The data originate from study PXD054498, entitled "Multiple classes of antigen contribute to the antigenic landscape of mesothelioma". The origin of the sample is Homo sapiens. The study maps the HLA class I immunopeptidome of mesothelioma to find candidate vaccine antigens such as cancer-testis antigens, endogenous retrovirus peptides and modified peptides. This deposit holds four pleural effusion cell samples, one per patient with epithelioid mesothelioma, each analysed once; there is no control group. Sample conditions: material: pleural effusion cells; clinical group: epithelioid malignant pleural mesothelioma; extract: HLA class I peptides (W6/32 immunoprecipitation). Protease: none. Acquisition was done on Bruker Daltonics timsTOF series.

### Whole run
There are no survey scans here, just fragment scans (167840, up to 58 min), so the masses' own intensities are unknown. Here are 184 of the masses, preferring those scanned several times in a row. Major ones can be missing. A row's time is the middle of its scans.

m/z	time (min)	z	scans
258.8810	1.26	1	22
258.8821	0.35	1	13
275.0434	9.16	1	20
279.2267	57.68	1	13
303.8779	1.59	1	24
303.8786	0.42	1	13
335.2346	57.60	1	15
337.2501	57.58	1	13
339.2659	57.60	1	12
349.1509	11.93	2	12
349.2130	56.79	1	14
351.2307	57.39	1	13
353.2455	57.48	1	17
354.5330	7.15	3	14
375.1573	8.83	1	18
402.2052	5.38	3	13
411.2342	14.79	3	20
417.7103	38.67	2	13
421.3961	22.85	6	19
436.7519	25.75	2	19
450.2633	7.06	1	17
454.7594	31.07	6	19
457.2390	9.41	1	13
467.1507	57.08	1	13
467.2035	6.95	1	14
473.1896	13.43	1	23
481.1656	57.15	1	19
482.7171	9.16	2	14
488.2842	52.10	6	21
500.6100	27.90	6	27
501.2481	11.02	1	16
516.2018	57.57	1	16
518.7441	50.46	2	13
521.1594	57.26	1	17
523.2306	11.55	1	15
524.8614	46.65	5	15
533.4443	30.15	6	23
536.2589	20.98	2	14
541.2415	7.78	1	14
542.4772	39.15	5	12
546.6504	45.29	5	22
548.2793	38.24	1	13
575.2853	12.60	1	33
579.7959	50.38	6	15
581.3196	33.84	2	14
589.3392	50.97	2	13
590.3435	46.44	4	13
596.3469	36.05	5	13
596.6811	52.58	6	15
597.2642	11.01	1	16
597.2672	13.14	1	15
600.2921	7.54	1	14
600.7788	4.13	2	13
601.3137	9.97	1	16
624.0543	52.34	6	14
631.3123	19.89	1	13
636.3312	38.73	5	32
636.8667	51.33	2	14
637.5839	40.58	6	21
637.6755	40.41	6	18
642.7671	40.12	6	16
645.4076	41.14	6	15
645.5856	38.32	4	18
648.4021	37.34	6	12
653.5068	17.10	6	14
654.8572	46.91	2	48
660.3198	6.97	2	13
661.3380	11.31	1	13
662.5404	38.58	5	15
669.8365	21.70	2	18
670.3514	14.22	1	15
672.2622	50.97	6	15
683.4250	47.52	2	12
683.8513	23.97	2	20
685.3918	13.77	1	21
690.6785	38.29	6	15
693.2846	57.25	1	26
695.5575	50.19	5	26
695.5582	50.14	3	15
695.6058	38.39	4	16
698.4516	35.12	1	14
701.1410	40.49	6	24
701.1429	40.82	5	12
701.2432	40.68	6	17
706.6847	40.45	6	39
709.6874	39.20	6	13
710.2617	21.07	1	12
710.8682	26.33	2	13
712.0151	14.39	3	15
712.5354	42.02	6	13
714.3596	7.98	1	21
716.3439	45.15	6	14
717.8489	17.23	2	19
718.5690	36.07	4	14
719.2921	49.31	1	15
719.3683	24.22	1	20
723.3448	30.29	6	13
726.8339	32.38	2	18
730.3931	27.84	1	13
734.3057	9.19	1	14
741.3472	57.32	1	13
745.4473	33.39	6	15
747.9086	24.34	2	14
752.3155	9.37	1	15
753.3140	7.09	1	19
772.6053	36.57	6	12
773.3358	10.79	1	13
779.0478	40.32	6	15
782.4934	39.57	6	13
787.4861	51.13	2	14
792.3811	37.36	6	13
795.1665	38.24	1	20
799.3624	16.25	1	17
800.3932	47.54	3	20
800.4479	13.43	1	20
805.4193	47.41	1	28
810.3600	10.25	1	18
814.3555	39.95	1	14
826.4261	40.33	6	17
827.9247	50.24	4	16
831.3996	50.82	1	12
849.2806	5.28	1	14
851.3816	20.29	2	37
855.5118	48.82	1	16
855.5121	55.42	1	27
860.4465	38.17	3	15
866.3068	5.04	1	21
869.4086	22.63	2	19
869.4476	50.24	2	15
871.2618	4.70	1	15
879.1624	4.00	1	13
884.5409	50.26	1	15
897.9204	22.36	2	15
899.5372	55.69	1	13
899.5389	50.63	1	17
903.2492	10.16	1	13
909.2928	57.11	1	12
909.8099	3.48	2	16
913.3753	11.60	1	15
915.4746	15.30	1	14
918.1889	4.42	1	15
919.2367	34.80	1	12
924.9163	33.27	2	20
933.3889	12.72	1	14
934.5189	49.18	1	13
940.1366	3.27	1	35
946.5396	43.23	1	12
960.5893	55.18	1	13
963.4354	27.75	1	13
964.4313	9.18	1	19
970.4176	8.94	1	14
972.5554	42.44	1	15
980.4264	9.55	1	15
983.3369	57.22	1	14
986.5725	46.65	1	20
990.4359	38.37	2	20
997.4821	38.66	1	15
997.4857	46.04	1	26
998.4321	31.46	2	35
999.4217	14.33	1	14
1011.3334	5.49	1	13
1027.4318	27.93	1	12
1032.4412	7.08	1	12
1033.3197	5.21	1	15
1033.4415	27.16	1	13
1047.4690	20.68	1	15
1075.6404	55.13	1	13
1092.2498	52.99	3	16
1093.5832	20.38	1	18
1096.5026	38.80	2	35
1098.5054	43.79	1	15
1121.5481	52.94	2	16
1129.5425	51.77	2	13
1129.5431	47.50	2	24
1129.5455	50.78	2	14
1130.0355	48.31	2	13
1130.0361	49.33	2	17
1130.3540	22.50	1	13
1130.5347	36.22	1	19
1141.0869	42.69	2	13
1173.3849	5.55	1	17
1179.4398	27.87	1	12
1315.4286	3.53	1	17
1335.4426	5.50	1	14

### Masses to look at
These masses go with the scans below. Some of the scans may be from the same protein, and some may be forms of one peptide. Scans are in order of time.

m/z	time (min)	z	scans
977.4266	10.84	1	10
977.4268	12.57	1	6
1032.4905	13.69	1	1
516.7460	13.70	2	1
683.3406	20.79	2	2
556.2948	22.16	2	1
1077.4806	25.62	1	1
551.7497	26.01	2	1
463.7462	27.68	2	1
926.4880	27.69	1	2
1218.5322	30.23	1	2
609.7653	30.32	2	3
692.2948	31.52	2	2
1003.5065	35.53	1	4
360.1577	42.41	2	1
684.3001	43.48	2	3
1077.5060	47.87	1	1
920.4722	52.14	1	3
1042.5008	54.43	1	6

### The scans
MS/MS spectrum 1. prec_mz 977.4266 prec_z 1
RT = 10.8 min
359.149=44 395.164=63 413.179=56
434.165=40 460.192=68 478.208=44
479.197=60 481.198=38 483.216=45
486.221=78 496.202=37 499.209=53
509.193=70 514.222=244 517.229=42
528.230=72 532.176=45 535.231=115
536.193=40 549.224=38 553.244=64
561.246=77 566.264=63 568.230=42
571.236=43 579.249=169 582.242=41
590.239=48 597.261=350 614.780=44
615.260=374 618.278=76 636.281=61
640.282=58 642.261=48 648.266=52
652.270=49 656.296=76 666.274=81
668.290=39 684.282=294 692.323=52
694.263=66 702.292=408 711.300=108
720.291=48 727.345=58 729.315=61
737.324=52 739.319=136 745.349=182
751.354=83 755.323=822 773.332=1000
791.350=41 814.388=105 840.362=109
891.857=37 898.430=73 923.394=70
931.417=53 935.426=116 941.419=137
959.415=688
Putative peptide: HTSSTTSAW
Probability: 99%
Ions assigned:
395.164 → b4-H2O+
413.179 → b4+
486.221 → a5+
496.202 → b5-H2O+
514.222 → b5+
597.261 → b6-H2O+
615.260 → b6+
652.270 → y6+
684.282 → b7-H2O+
702.292 → b7+
739.319 → y7+
755.323 → b8-H2O+
773.332 → b8+
840.362 → y8+
959.415 → p-H2O+

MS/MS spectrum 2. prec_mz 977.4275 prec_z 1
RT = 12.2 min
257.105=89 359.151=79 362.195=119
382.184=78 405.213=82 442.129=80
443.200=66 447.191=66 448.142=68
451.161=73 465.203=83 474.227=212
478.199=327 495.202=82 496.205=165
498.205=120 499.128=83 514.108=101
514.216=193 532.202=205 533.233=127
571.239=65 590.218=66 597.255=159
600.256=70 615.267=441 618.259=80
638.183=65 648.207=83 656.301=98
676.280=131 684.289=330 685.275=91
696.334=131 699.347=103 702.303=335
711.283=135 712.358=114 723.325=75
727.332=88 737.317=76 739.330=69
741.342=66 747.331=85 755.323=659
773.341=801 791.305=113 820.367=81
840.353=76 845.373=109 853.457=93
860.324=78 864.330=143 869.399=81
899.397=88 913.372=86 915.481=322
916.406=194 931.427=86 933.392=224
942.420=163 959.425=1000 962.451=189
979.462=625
Same precursor as scan 1. Recurring here: that scan's b5+, b6+, b7+, b8+, y7+ and y8+.
Putative peptide: HTSSTTSAW
Probability: 99%
Ions assigned:
496.205 → b5-H2O+
514.216 → b5+
597.255 → b6-H2O+
615.267 → b6+
684.289 → b7-H2O+
702.303 → b7+
739.330 → y7+
755.323 → b8-H2O+
773.341 → b8+
840.353 → y8+
959.425 → p-H2O+

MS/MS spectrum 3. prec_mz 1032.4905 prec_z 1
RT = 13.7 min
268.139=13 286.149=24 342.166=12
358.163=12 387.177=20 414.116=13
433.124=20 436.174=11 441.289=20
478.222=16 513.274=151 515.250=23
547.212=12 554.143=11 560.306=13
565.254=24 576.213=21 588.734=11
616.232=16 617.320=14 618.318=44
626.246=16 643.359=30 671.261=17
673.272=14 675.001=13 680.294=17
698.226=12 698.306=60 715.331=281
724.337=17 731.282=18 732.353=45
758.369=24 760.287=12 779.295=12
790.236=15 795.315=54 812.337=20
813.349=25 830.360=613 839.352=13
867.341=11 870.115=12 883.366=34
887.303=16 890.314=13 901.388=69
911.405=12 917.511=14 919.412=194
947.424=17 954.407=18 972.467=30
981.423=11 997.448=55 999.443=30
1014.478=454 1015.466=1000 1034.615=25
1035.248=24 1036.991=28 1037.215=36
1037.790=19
Putative peptide: QRIDSDDAL
Probability: 95%
Ions assigned:
433.124 → internal DSDD
513.274 → b4+
698.306 → b6-NH3+
715.331 → b6+
812.337 → b7-H2O+
813.349 → b7-NH3+
830.360 → b7+
883.366 → b8-H2O+
901.388 → b8+
1014.478 → p-H2O+
1015.466 → p-NH3+

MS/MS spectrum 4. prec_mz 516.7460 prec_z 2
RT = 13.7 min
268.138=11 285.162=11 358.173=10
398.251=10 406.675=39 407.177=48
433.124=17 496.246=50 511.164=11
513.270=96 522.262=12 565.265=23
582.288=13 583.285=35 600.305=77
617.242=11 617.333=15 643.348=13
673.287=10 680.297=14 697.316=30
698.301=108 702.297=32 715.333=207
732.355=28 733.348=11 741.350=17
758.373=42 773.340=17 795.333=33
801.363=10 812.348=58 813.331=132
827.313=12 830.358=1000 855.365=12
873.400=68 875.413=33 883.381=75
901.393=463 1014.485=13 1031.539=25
The same neutral mass as scan 3, at another charge and at about the same time. Recurring here: scan 3's b4+, b6+, b7+ and b8+.
Putative peptide: QRIDSDDAL
Probability: 99%
Ions assigned:
268.138 → b2-NH3+
285.162 → b2+
358.173 → b6++
398.251 → b3+
406.675 → b7-H2O++
407.177 → b7-NH3++
496.246 → b4-NH3+
513.270 → b4+
582.288 → b5-H2O+
583.285 → b5-NH3+
600.305 → b5+
617.242 → y6-H2O+
697.316 → b6-H2O+
698.301 → b6-NH3+
715.333 → b6+
812.348 → b7-H2O+
813.331 → b7-NH3+
830.358 → b7+
873.400 → a8+
883.381 → b8-H2O+
901.393 → b8+

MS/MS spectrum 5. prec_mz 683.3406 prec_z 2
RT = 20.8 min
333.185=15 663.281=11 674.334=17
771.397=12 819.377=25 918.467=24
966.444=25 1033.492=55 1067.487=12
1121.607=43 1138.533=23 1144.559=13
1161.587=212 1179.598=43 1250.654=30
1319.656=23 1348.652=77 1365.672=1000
Putative peptide: DEIERKFDKW
Probability: 99%
Ions assigned:
674.334 → p-H2O++
771.397 → b6+
918.467 → b7+
1033.492 → b8+
1121.607 → y8+
1144.559 → b9-NH3+
1161.587 → b9+
1250.654 → y9+
1365.672 → p+

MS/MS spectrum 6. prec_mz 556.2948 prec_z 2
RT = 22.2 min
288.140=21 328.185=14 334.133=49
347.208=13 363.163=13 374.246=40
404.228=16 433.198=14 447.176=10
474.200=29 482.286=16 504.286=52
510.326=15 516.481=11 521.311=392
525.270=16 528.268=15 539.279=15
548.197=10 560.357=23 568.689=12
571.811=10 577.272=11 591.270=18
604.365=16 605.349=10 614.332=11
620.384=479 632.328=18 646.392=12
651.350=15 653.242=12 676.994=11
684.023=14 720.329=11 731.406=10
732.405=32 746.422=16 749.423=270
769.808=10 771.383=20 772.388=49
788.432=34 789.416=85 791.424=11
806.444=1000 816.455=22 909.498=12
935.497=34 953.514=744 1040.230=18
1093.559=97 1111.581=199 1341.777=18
Putative peptide: GTFGEVFKAR
Probability: 99%
Ions assigned:
334.133 → internal FGE
347.208 → internal FKA
363.163 → b4+
374.246 → y3+
433.198 → internal FGEV
474.200 → b5-H2O+
504.286 → y4-NH3+
521.311 → y4+
591.270 → b6+
620.384 → y5+
720.329 → b7-H2O+
731.406 → y6-H2O+
732.405 → y6-NH3+
749.423 → y6+
788.432 → y7-H2O+
789.416 → y7-NH3+
806.444 → y7+
935.497 → y8-H2O+
953.514 → y8+
1111.581 → p+

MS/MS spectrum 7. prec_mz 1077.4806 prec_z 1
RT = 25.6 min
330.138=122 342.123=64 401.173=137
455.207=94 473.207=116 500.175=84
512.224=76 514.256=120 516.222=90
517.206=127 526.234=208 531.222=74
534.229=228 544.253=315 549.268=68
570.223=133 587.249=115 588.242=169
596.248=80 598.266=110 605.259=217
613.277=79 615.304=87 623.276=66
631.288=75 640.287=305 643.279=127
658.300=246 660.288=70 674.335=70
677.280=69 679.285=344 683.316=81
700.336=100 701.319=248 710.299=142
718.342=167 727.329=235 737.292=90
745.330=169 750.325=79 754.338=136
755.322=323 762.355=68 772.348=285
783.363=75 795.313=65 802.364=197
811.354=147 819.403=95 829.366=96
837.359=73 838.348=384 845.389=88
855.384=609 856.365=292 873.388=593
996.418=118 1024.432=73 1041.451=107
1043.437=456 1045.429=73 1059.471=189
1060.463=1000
Putative peptide: EETLANNTW
Probability: 99%
Ions assigned:
330.138 → internal NNT
401.173 → internal ANNT
455.207 → b4-H2O+
473.207 → b4+
516.222 → y4-H2O+
517.206 → y4-NH3+
526.234 → b5-H2O+
534.229 → y4+
544.253 → b5+
587.249 → y5-H2O+
588.242 → y5-NH3+
605.259 → y5+
640.287 → b6-H2O+
658.300 → b6+
700.336 → y6-H2O+
701.319 → y6-NH3+
718.342 → y6+
754.338 → b7-H2O+
755.322 → b7-NH3+
772.348 → b7+
802.364 → y7-NH3+
819.403 → y7+
845.389 → a8+
855.384 → b8-H2O+
856.365 → b8-NH3+
873.388 → b8+
1059.471 → p-H2O+
1060.463 → p-NH3+

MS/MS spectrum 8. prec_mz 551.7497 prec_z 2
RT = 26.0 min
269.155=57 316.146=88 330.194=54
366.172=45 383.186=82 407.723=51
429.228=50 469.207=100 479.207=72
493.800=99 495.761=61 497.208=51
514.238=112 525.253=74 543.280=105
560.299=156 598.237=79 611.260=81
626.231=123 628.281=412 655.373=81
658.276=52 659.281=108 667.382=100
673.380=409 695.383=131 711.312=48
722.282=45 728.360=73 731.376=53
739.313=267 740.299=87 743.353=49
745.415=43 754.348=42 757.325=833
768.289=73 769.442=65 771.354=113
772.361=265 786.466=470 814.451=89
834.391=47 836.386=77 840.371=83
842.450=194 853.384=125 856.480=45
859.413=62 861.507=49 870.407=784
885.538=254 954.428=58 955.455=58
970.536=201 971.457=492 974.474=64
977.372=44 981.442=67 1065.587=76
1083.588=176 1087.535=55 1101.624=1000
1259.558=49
Putative peptide: MTIENMNHL
Probability: 99%
Ions assigned:
269.155 → y2+
366.172 → y3-NH3+
497.208 → y4-NH3+
514.238 → y4+
611.260 → y5-NH3+
628.281 → y5+
739.313 → y6-H2O+
740.299 → y6-NH3+
757.325 → y6+
853.384 → y7-NH3+
870.407 → y7+
954.428 → y8-NH3+
971.457 → y8+

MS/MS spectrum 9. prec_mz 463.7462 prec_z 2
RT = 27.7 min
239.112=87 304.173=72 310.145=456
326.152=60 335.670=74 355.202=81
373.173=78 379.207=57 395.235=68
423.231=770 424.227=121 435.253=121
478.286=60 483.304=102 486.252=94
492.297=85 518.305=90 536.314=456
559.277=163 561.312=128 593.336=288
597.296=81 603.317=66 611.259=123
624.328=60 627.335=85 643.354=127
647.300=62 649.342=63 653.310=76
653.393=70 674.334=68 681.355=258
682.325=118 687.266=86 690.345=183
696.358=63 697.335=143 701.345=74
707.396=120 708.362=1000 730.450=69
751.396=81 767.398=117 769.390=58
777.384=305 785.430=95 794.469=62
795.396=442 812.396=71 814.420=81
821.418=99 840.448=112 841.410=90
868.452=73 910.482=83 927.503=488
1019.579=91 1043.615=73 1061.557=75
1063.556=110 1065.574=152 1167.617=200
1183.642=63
Putative peptide: THALLGDSL
Probability: 99%
Ions assigned:
239.112 → b2+
310.145 → b3+
373.173 → y4-H2O+
395.235 → a4+
423.231 → b4+
424.227 → b4+ iso1
486.252 → y5-H2O+
518.305 → b5-H2O+
536.314 → b5+
593.336 → b6+
690.345 → b7-H2O+
708.362 → b7+
767.398 → a8+
777.384 → b8-H2O+
795.396 → b8+

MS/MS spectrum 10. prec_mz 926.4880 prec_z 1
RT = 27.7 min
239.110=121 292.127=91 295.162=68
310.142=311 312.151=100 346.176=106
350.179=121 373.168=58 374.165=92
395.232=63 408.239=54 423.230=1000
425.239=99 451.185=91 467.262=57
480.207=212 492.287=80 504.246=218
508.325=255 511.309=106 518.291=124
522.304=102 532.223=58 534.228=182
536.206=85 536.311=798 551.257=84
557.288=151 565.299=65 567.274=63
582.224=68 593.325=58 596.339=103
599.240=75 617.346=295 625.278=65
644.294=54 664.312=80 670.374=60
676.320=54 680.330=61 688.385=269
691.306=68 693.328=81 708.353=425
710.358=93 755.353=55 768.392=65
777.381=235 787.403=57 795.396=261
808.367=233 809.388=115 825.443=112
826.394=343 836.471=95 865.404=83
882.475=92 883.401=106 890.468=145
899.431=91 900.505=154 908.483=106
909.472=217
Same neutral mass as scan 9, at another charge and at about the same time. The peaks in common include that scan's b2+, b3+, b4+, b5+, b6+, b7+ and b8+.
Putative peptide: THALLGDSL
Probability: 99%
Ions assigned:
239.110 → b2+
310.142 → b3+
373.168 → y4-H2O+
395.232 → a4+
423.230 → b4+
504.246 → y5+
508.325 → a5+
518.291 → b5-H2O+
536.311 → b5+
593.325 → b6+
617.346 → y6+
670.374 → y7-H2O+
688.385 → y7+
708.353 → b7+
777.381 → b8-H2O+
795.396 → b8+
825.443 → y8+
908.483 → p-H2O+
909.472 → p-NH3+

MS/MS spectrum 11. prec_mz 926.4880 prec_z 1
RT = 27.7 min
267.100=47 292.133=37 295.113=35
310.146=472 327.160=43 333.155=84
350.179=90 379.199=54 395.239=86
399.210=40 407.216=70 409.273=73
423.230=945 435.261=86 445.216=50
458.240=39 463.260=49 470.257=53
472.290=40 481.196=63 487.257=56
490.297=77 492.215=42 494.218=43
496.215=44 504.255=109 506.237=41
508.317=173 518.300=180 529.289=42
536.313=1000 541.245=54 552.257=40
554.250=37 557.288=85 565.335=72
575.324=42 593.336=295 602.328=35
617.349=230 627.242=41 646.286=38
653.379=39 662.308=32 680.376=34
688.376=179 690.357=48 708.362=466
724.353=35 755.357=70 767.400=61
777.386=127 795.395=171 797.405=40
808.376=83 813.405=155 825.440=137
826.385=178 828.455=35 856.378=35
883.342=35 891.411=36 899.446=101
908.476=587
Same precursor as scan 10 and at about the same time. Recurring here: that scan's b5+, b6+, b7+, b8+, y5+, y6+, y7+ and y8+.
Putative peptide: THALLGDSL
Probability: 99%
Ions assigned:
310.146 → b3+
395.239 → a4+
423.230 → b4+
435.261 → internal HALL
504.255 → y5+
508.317 → a5+
518.300 → b5-H2O+
536.313 → b5+
565.335 → a6+
575.324 → b6-H2O+
593.336 → b6+
617.349 → y6+
680.376 → a7+
688.376 → y7+
690.357 → b7-H2O+
708.362 → b7+
767.400 → a8+
777.386 → b8-H2O+
795.395 → b8+
825.440 → y8+
908.476 → p-H2O+

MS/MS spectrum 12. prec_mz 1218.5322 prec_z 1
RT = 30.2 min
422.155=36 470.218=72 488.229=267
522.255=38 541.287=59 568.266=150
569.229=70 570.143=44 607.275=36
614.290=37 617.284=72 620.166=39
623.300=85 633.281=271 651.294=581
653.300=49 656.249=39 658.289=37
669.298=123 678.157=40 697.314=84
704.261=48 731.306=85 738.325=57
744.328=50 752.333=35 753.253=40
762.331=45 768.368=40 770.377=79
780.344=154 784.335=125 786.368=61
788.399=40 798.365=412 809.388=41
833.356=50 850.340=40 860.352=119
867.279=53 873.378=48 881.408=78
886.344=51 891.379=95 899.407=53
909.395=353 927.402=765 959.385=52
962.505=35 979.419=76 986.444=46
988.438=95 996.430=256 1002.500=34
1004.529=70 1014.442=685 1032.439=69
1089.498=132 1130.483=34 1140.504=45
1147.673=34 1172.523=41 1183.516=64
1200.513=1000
Putative peptide: ETKEYFESW
Probability: 99%
Ions assigned:
470.218 → b4-H2O+
488.229 → b4+
522.255 → internal TKEY
569.229 → internal EYFE
623.300 → a5+
633.281 → b5-H2O+
651.294 → b5+
731.306 → y5+
770.377 → a6+
780.344 → b6-H2O+
798.365 → b6+
860.352 → y6+
899.407 → a7+
909.395 → b7-H2O+
927.402 → b7+
986.444 → a8+
988.438 → y7+
996.430 → b8-H2O+
1014.442 → b8+
1089.498 → y8+
1200.513 → p-H2O+

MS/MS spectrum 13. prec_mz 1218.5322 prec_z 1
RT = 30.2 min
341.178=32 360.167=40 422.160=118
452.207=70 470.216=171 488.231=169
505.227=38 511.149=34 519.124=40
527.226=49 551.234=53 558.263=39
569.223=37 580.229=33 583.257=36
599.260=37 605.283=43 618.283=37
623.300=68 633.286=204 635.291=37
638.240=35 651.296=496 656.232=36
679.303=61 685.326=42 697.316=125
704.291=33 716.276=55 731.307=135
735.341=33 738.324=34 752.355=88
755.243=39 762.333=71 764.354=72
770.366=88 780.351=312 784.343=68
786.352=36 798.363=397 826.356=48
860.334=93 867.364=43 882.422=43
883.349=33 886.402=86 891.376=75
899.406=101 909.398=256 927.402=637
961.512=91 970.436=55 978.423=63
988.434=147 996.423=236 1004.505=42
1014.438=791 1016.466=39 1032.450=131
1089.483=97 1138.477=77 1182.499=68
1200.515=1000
Same precursor as scan 12 and at about the same time. Shared peaks include that scan's b5+, b6+, b7+, b8+, y5+, y6+, y7+ and y8+.
Putative peptide: ETKEYFESW
Probability: 99%
Ions assigned:
470.216 → b4-H2O+
488.231 → b4+
569.223 → internal EYFE
623.300 → a5+
633.286 → b5-H2O+
651.296 → b5+
731.307 → y5+
770.366 → a6+
780.351 → b6-H2O+
798.363 → b6+
860.334 → y6+
899.406 → a7+
909.398 → b7-H2O+
927.402 → b7+
970.436 → y7-H2O+
988.434 → y7+
996.423 → b8-H2O+
1014.438 → b8+
1089.483 → y8+
1200.515 → p-H2O+

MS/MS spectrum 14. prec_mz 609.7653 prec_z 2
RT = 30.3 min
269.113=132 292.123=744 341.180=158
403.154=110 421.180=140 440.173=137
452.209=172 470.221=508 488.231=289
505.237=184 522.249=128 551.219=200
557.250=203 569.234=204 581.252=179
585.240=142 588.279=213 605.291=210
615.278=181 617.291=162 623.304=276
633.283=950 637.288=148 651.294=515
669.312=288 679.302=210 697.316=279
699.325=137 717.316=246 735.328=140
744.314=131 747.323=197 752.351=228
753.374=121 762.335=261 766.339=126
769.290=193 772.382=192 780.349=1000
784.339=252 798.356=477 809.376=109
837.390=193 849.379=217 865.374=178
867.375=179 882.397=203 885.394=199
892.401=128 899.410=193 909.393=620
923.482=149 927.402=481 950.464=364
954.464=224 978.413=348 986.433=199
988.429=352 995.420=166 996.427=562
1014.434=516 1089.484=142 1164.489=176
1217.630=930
Same neutral mass as scan 12, at another charge and at about the same time. Recurring here: that scan's b4+, b5+, b6+, b7+, b8+, y7+ and y8+.
Putative peptide: ETKEYFESW
Probability: 99%
Ions assigned:
292.123 → y2+
341.180 → b3-H2O+
403.154 → y3-H2O+
440.173 → internal EYF
470.221 → b4-H2O+
488.231 → b4+
522.249 → internal TKEY
623.304 → a5+
633.283 → b5-H2O+
651.294 → b5+
780.349 → b6-H2O+
798.356 → b6+
899.410 → a7+
909.393 → b7-H2O+
927.402 → b7+
986.433 → a8+
988.429 → y7+
996.427 → b8-H2O+
1014.434 → b8+
1089.484 → y8+

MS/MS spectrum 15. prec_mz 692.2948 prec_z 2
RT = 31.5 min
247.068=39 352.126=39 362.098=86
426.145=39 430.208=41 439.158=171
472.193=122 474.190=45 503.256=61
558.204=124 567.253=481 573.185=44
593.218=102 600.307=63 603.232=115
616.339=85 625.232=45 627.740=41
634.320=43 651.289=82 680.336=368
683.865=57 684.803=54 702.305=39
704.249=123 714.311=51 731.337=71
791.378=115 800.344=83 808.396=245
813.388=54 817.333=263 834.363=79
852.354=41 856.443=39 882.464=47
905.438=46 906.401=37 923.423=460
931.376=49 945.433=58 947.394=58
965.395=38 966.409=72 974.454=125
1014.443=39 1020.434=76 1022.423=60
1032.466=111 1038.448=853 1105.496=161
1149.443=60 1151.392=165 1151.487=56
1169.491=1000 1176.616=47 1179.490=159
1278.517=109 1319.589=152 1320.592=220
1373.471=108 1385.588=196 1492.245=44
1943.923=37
Putative peptide: DVMDDQLKSM[Oxidation]W
Probability: 99%
Ions assigned:
247.068 → internal MD
352.126 → y2+
362.098 → internal MDD
439.158 → y3+
472.193 → internal DDQL
503.256 → y4-CH4SO+
567.253 → y4+
616.339 → y5-CH4SO+
680.336 → y5+
704.249 → b6+
791.378 → y6-NH3+
808.396 → y6+
817.333 → b7+
906.401 → y7-NH3+
923.423 → y7+
945.433 → b8+
974.454 → y8-CH4SO+
1014.443 → b9-H2O+
1020.434 → y8-H2O+
1032.466 → b9+
1038.448 → y8+
1105.496 → y9-CH4SO+
1151.487 → y9-H2O+
1169.491 → y9+
1179.490 → b10+

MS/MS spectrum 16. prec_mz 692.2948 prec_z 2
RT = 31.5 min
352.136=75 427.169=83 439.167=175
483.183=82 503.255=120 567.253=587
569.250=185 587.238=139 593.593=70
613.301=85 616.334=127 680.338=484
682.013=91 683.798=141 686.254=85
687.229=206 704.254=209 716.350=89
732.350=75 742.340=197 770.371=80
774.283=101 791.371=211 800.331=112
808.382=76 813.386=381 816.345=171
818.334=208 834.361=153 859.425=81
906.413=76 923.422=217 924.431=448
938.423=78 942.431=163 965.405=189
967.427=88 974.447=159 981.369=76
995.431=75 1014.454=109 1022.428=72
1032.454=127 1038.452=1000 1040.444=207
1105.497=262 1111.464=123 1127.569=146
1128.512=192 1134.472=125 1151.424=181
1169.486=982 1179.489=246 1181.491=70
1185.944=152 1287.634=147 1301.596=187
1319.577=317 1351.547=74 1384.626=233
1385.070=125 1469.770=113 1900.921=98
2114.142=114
Same precursor as scan 15 and at about the same time. Shared peaks include that scan's y2+, y3+, y4+, y5+, y6+, y7+, y8+ and y9+.
Putative peptide: DVMDDQLKSM[Oxidation]W
Probability: 99%
Ions assigned:
352.136 → y2+
439.167 → y3+
503.255 → y4-CH4SO+
567.253 → y4+
616.334 → y5-CH4SO+
680.338 → y5+
683.798 → p-NH3++
686.254 → b6-H2O+
687.229 → b6-NH3+
704.254 → b6+
791.371 → y6-NH3+
808.382 → y6+
859.425 → y7-CH4SO+
906.413 → y7-NH3+
923.422 → y7+
974.447 → y8-CH4SO+
1014.454 → b9-H2O+
1032.454 → b9+
1038.452 → y8+
1105.497 → y9-CH4SO+
1169.486 → y9+
1179.489 → b10+

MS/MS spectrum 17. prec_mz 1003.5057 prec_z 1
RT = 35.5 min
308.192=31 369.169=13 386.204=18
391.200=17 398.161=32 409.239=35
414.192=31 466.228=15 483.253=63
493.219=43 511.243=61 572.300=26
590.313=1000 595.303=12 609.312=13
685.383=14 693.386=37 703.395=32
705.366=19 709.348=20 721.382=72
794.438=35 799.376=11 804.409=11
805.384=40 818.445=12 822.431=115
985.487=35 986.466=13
Putative peptide: GENLPPLTY
Probability: 95%
Ions assigned:
308.192 → internal LPP
386.204 → a4+
409.239 → internal PPLT
414.192 → b4+
483.253 → a5+
511.243 → b5+
572.300 → y5-H2O+
590.313 → y5+
685.383 → y6-H2O+
693.386 → a7+
703.395 → y6+
721.382 → b7+
794.438 → a8+
804.409 → b8-H2O+
822.431 → b8+
985.487 → p-H2O+
986.466 → p-NH3+

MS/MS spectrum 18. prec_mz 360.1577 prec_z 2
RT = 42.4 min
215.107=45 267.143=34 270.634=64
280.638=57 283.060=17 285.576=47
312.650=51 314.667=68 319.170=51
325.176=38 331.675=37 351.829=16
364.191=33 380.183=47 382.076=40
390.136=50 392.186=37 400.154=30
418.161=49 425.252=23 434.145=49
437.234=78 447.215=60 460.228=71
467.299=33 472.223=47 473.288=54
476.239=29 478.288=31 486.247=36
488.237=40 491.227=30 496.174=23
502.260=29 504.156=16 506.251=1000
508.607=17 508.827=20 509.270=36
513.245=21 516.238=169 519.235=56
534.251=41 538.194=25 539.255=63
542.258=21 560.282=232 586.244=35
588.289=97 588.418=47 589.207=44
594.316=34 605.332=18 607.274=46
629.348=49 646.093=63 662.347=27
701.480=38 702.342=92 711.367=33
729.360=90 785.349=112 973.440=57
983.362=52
Putative peptide: unassigned

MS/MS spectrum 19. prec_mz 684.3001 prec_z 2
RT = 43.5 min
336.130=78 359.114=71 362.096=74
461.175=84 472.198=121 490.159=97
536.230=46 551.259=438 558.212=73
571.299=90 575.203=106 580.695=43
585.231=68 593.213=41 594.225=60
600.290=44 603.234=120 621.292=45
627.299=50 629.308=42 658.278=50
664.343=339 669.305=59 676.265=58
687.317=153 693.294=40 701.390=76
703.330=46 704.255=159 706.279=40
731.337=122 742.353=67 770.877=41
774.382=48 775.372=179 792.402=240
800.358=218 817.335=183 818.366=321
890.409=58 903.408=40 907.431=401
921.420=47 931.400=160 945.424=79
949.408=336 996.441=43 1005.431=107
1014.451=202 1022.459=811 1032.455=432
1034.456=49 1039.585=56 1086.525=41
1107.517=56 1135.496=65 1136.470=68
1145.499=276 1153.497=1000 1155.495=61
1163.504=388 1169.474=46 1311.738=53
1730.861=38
Against scan 15, the neutral mass is about 15.99 Da lighter. The peaks in common include scan 15's b6+, b7+, b8+ and b9+. Shifted by that mass: scan 15's b10+ to 1163.504, y2+ to 336.130, y4+ to 551.259, y5+ to 664.343, y6+ to 792.402.
Putative peptide: DVMDDQLKSMW
Probability: 99%
Ions assigned:
336.130 → y2+
359.114 → internal DDQ
362.096 → internal MDD
461.175 → b4+
472.198 → internal DDQL
490.159 → internal MDDQ
551.259 → y4+
664.343 → y5+
676.265 → a6+
704.255 → b6+
774.382 → y6-H2O+
775.372 → y6-NH3+
792.402 → y6+
817.335 → b7+
890.409 → y7-NH3+
907.431 → y7+
945.424 → b8+
1005.431 → y8-NH3+
1014.451 → b9-H2O+
1022.459 → y8+
1032.455 → b9+
1135.496 → y9-H2O+
1136.470 → y9-NH3+
1145.499 → b10-H2O+
1153.497 → y9+
1163.504 → b10+

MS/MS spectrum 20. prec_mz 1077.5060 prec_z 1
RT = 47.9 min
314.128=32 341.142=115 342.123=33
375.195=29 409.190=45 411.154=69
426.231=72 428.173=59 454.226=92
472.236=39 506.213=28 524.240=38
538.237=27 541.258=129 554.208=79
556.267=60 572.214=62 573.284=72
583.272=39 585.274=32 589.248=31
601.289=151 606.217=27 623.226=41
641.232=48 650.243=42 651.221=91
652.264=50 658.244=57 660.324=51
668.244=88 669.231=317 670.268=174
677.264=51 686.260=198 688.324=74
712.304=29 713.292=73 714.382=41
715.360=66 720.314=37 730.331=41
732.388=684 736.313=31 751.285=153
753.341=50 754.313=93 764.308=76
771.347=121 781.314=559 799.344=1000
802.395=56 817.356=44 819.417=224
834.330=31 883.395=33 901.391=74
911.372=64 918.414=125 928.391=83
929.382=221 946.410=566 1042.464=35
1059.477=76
Putative peptide: EESPENLFL
Probability: 99%
Ions assigned:
314.128 → internal ESP
341.142 → internal PEN
375.195 → internal NLF
428.173 → internal SPEN
454.226 → internal PENL
554.208 → b5-H2O+
572.214 → b5+
601.289 → internal PENLF
668.244 → b6-H2O+
669.231 → b6-NH3+
686.260 → b6+
714.382 → y6-H2O+
715.360 → y6-NH3+
732.388 → y6+
771.347 → a7+
799.344 → b7+
802.395 → y7-NH3+
819.417 → y7+
918.414 → a8+
928.391 → b8-H2O+
929.382 → b8-NH3+
946.410 → b8+

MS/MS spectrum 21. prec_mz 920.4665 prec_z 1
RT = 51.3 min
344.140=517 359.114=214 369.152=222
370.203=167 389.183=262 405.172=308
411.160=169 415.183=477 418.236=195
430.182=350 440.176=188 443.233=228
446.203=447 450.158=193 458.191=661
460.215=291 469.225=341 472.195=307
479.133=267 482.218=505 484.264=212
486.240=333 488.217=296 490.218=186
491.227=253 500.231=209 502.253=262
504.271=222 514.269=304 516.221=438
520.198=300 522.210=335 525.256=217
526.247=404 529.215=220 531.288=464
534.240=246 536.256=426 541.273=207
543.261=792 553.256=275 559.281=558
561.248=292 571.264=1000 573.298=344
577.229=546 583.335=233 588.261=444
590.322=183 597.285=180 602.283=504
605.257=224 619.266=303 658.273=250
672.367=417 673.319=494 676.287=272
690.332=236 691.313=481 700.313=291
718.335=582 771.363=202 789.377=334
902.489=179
Putative peptide: GVIDDAFAL
Probability: 99%
Ions assigned:
482.218 → b5-H2O+
500.231 → b5+
536.256 → y5+
553.256 → b6-H2O+
571.264 → b6+
690.332 → a7+
700.313 → b7-H2O+
718.335 → b7+
771.363 → b8-H2O+
789.377 → b8+
902.489 → p-H2O+

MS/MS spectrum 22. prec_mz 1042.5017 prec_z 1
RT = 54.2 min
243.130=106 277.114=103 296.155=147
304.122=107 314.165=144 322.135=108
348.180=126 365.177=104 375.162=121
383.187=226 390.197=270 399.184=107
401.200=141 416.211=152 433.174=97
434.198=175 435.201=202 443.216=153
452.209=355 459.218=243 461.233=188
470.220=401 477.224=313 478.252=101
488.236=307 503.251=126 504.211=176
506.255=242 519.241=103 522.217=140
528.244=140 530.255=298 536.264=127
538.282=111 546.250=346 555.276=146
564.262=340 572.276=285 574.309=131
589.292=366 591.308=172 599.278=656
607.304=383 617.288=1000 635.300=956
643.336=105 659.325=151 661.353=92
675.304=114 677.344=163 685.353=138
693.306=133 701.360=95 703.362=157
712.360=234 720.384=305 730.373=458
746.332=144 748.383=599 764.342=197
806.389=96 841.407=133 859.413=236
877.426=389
Putative peptide: ELASSFLEF
Probability: 99%
Ions assigned:
243.130 → b2+
277.114 → y2-H2O+
304.122 → internal SSF-H2O
314.165 → b3+
322.135 → internal SSF
383.187 → b4-H2O+
390.197 → y3-H2O+
401.200 → b4+
470.220 → b5-H2O+
477.224 → internal SFLE
488.236 → b5+
555.276 → y4+
607.304 → a6+
617.288 → b6-H2O+
635.300 → b6+
720.384 → a7+
730.373 → b7-H2O+
748.383 → b7+
859.413 → b8-H2O+
877.426 → b8+

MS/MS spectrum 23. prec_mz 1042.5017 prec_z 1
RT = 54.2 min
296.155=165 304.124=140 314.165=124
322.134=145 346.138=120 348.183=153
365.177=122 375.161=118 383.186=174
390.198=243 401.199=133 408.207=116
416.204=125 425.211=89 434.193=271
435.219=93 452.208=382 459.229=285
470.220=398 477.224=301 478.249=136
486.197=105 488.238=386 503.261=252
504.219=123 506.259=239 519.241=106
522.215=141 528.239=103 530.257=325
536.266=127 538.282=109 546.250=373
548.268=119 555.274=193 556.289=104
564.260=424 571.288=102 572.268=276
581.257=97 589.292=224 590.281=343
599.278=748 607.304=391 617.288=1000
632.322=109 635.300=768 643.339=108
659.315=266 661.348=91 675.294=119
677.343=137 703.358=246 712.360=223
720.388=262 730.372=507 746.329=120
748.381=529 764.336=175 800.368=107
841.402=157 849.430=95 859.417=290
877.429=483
Same precursor as scan 22 and at about the same time. Recurring here: scan 22's b3+, b4+, b5+, b6+, b7+, b8+ and y4+.
Putative peptide: ELASSFLEF
Probability: 99%
Ions assigned:
304.124 → internal SSF-H2O
314.165 → b3+
322.134 → internal SSF
348.183 → internal SFL
383.186 → b4-H2O+
390.198 → y3-H2O+
401.199 → b4+
408.207 → y3+
435.219 → internal SSFL
470.220 → b5-H2O+
477.224 → internal SFLE
488.238 → b5+
555.274 → y4+
607.304 → a6+
617.288 → b6-H2O+
635.300 → b6+
720.388 → a7+
730.372 → b7-H2O+
748.381 → b7+
800.368 → y7+
849.430 → a8+
859.417 → b8-H2O+
877.429 → b8+

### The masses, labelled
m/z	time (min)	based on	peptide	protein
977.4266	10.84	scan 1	HTSSTTSAW	CYP51A1
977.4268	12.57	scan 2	HTSSTTSAW	CYP51A1
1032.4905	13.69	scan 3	QRIDSDDAL	CDK9
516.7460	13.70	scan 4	QRIDSDDAL	CDK9
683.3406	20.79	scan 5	DEIERKFDKW	PRPF31
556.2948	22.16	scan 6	GTFGEVFKAR	CDK9
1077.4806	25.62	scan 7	EETLANNTW	VIRMA
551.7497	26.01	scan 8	MTIENMNHL	MCMBP
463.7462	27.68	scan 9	THALLGDSL	MCMBP
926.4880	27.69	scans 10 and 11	THALLGDSL	MCMBP
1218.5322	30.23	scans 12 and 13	ETKEYFESW	CYP51A1
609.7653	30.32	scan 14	ETKEYFESW	CYP51A1
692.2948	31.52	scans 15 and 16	DVMDDQLKSM[Oxidation]W	VIRMA
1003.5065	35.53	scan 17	GENLPPLTY	CYP51A1
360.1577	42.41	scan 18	unknown	-
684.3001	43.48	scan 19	DVMDDQLKSMW	VIRMA
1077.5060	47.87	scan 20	EESPENLFL	VIRMA
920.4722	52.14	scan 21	GVIDDAFAL	VIRMA
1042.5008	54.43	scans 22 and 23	ELASSFLEF	VIRMA

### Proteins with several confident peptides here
- Scans 1, 2, 12, 13, 14 and 17: 3 peptides of Lanosterol 14-alpha demethylase (CYP51A1, Q16850). These scans cover residues 184-192, 320-328 and 352-360 of its 509 residues.
- Scans 3, 4 and 6: 2 peptides of Cyclin-dependent kinase 9 (CDK9, P50750). These scans cover residues 28-37 and 302-310 of its 372 residues.
- Scans 7, 15, 16, 19, 20, 21, 22 and 23: 5 peptides of Protein virilizer homolog (VIRMA, Q69YN4). These scans cover residues 751-759, 1083-1091, 1392-1400, 1446-1454 and 1522-1532 of its 1812 residues.
- Scans 8, 9, 10 and 11: 2 peptides of Mini-chromosome maintenance complex-binding protein (MCMBP, Q9BTE3). These scans cover residues 356-364 and 422-430 of its 642 residues.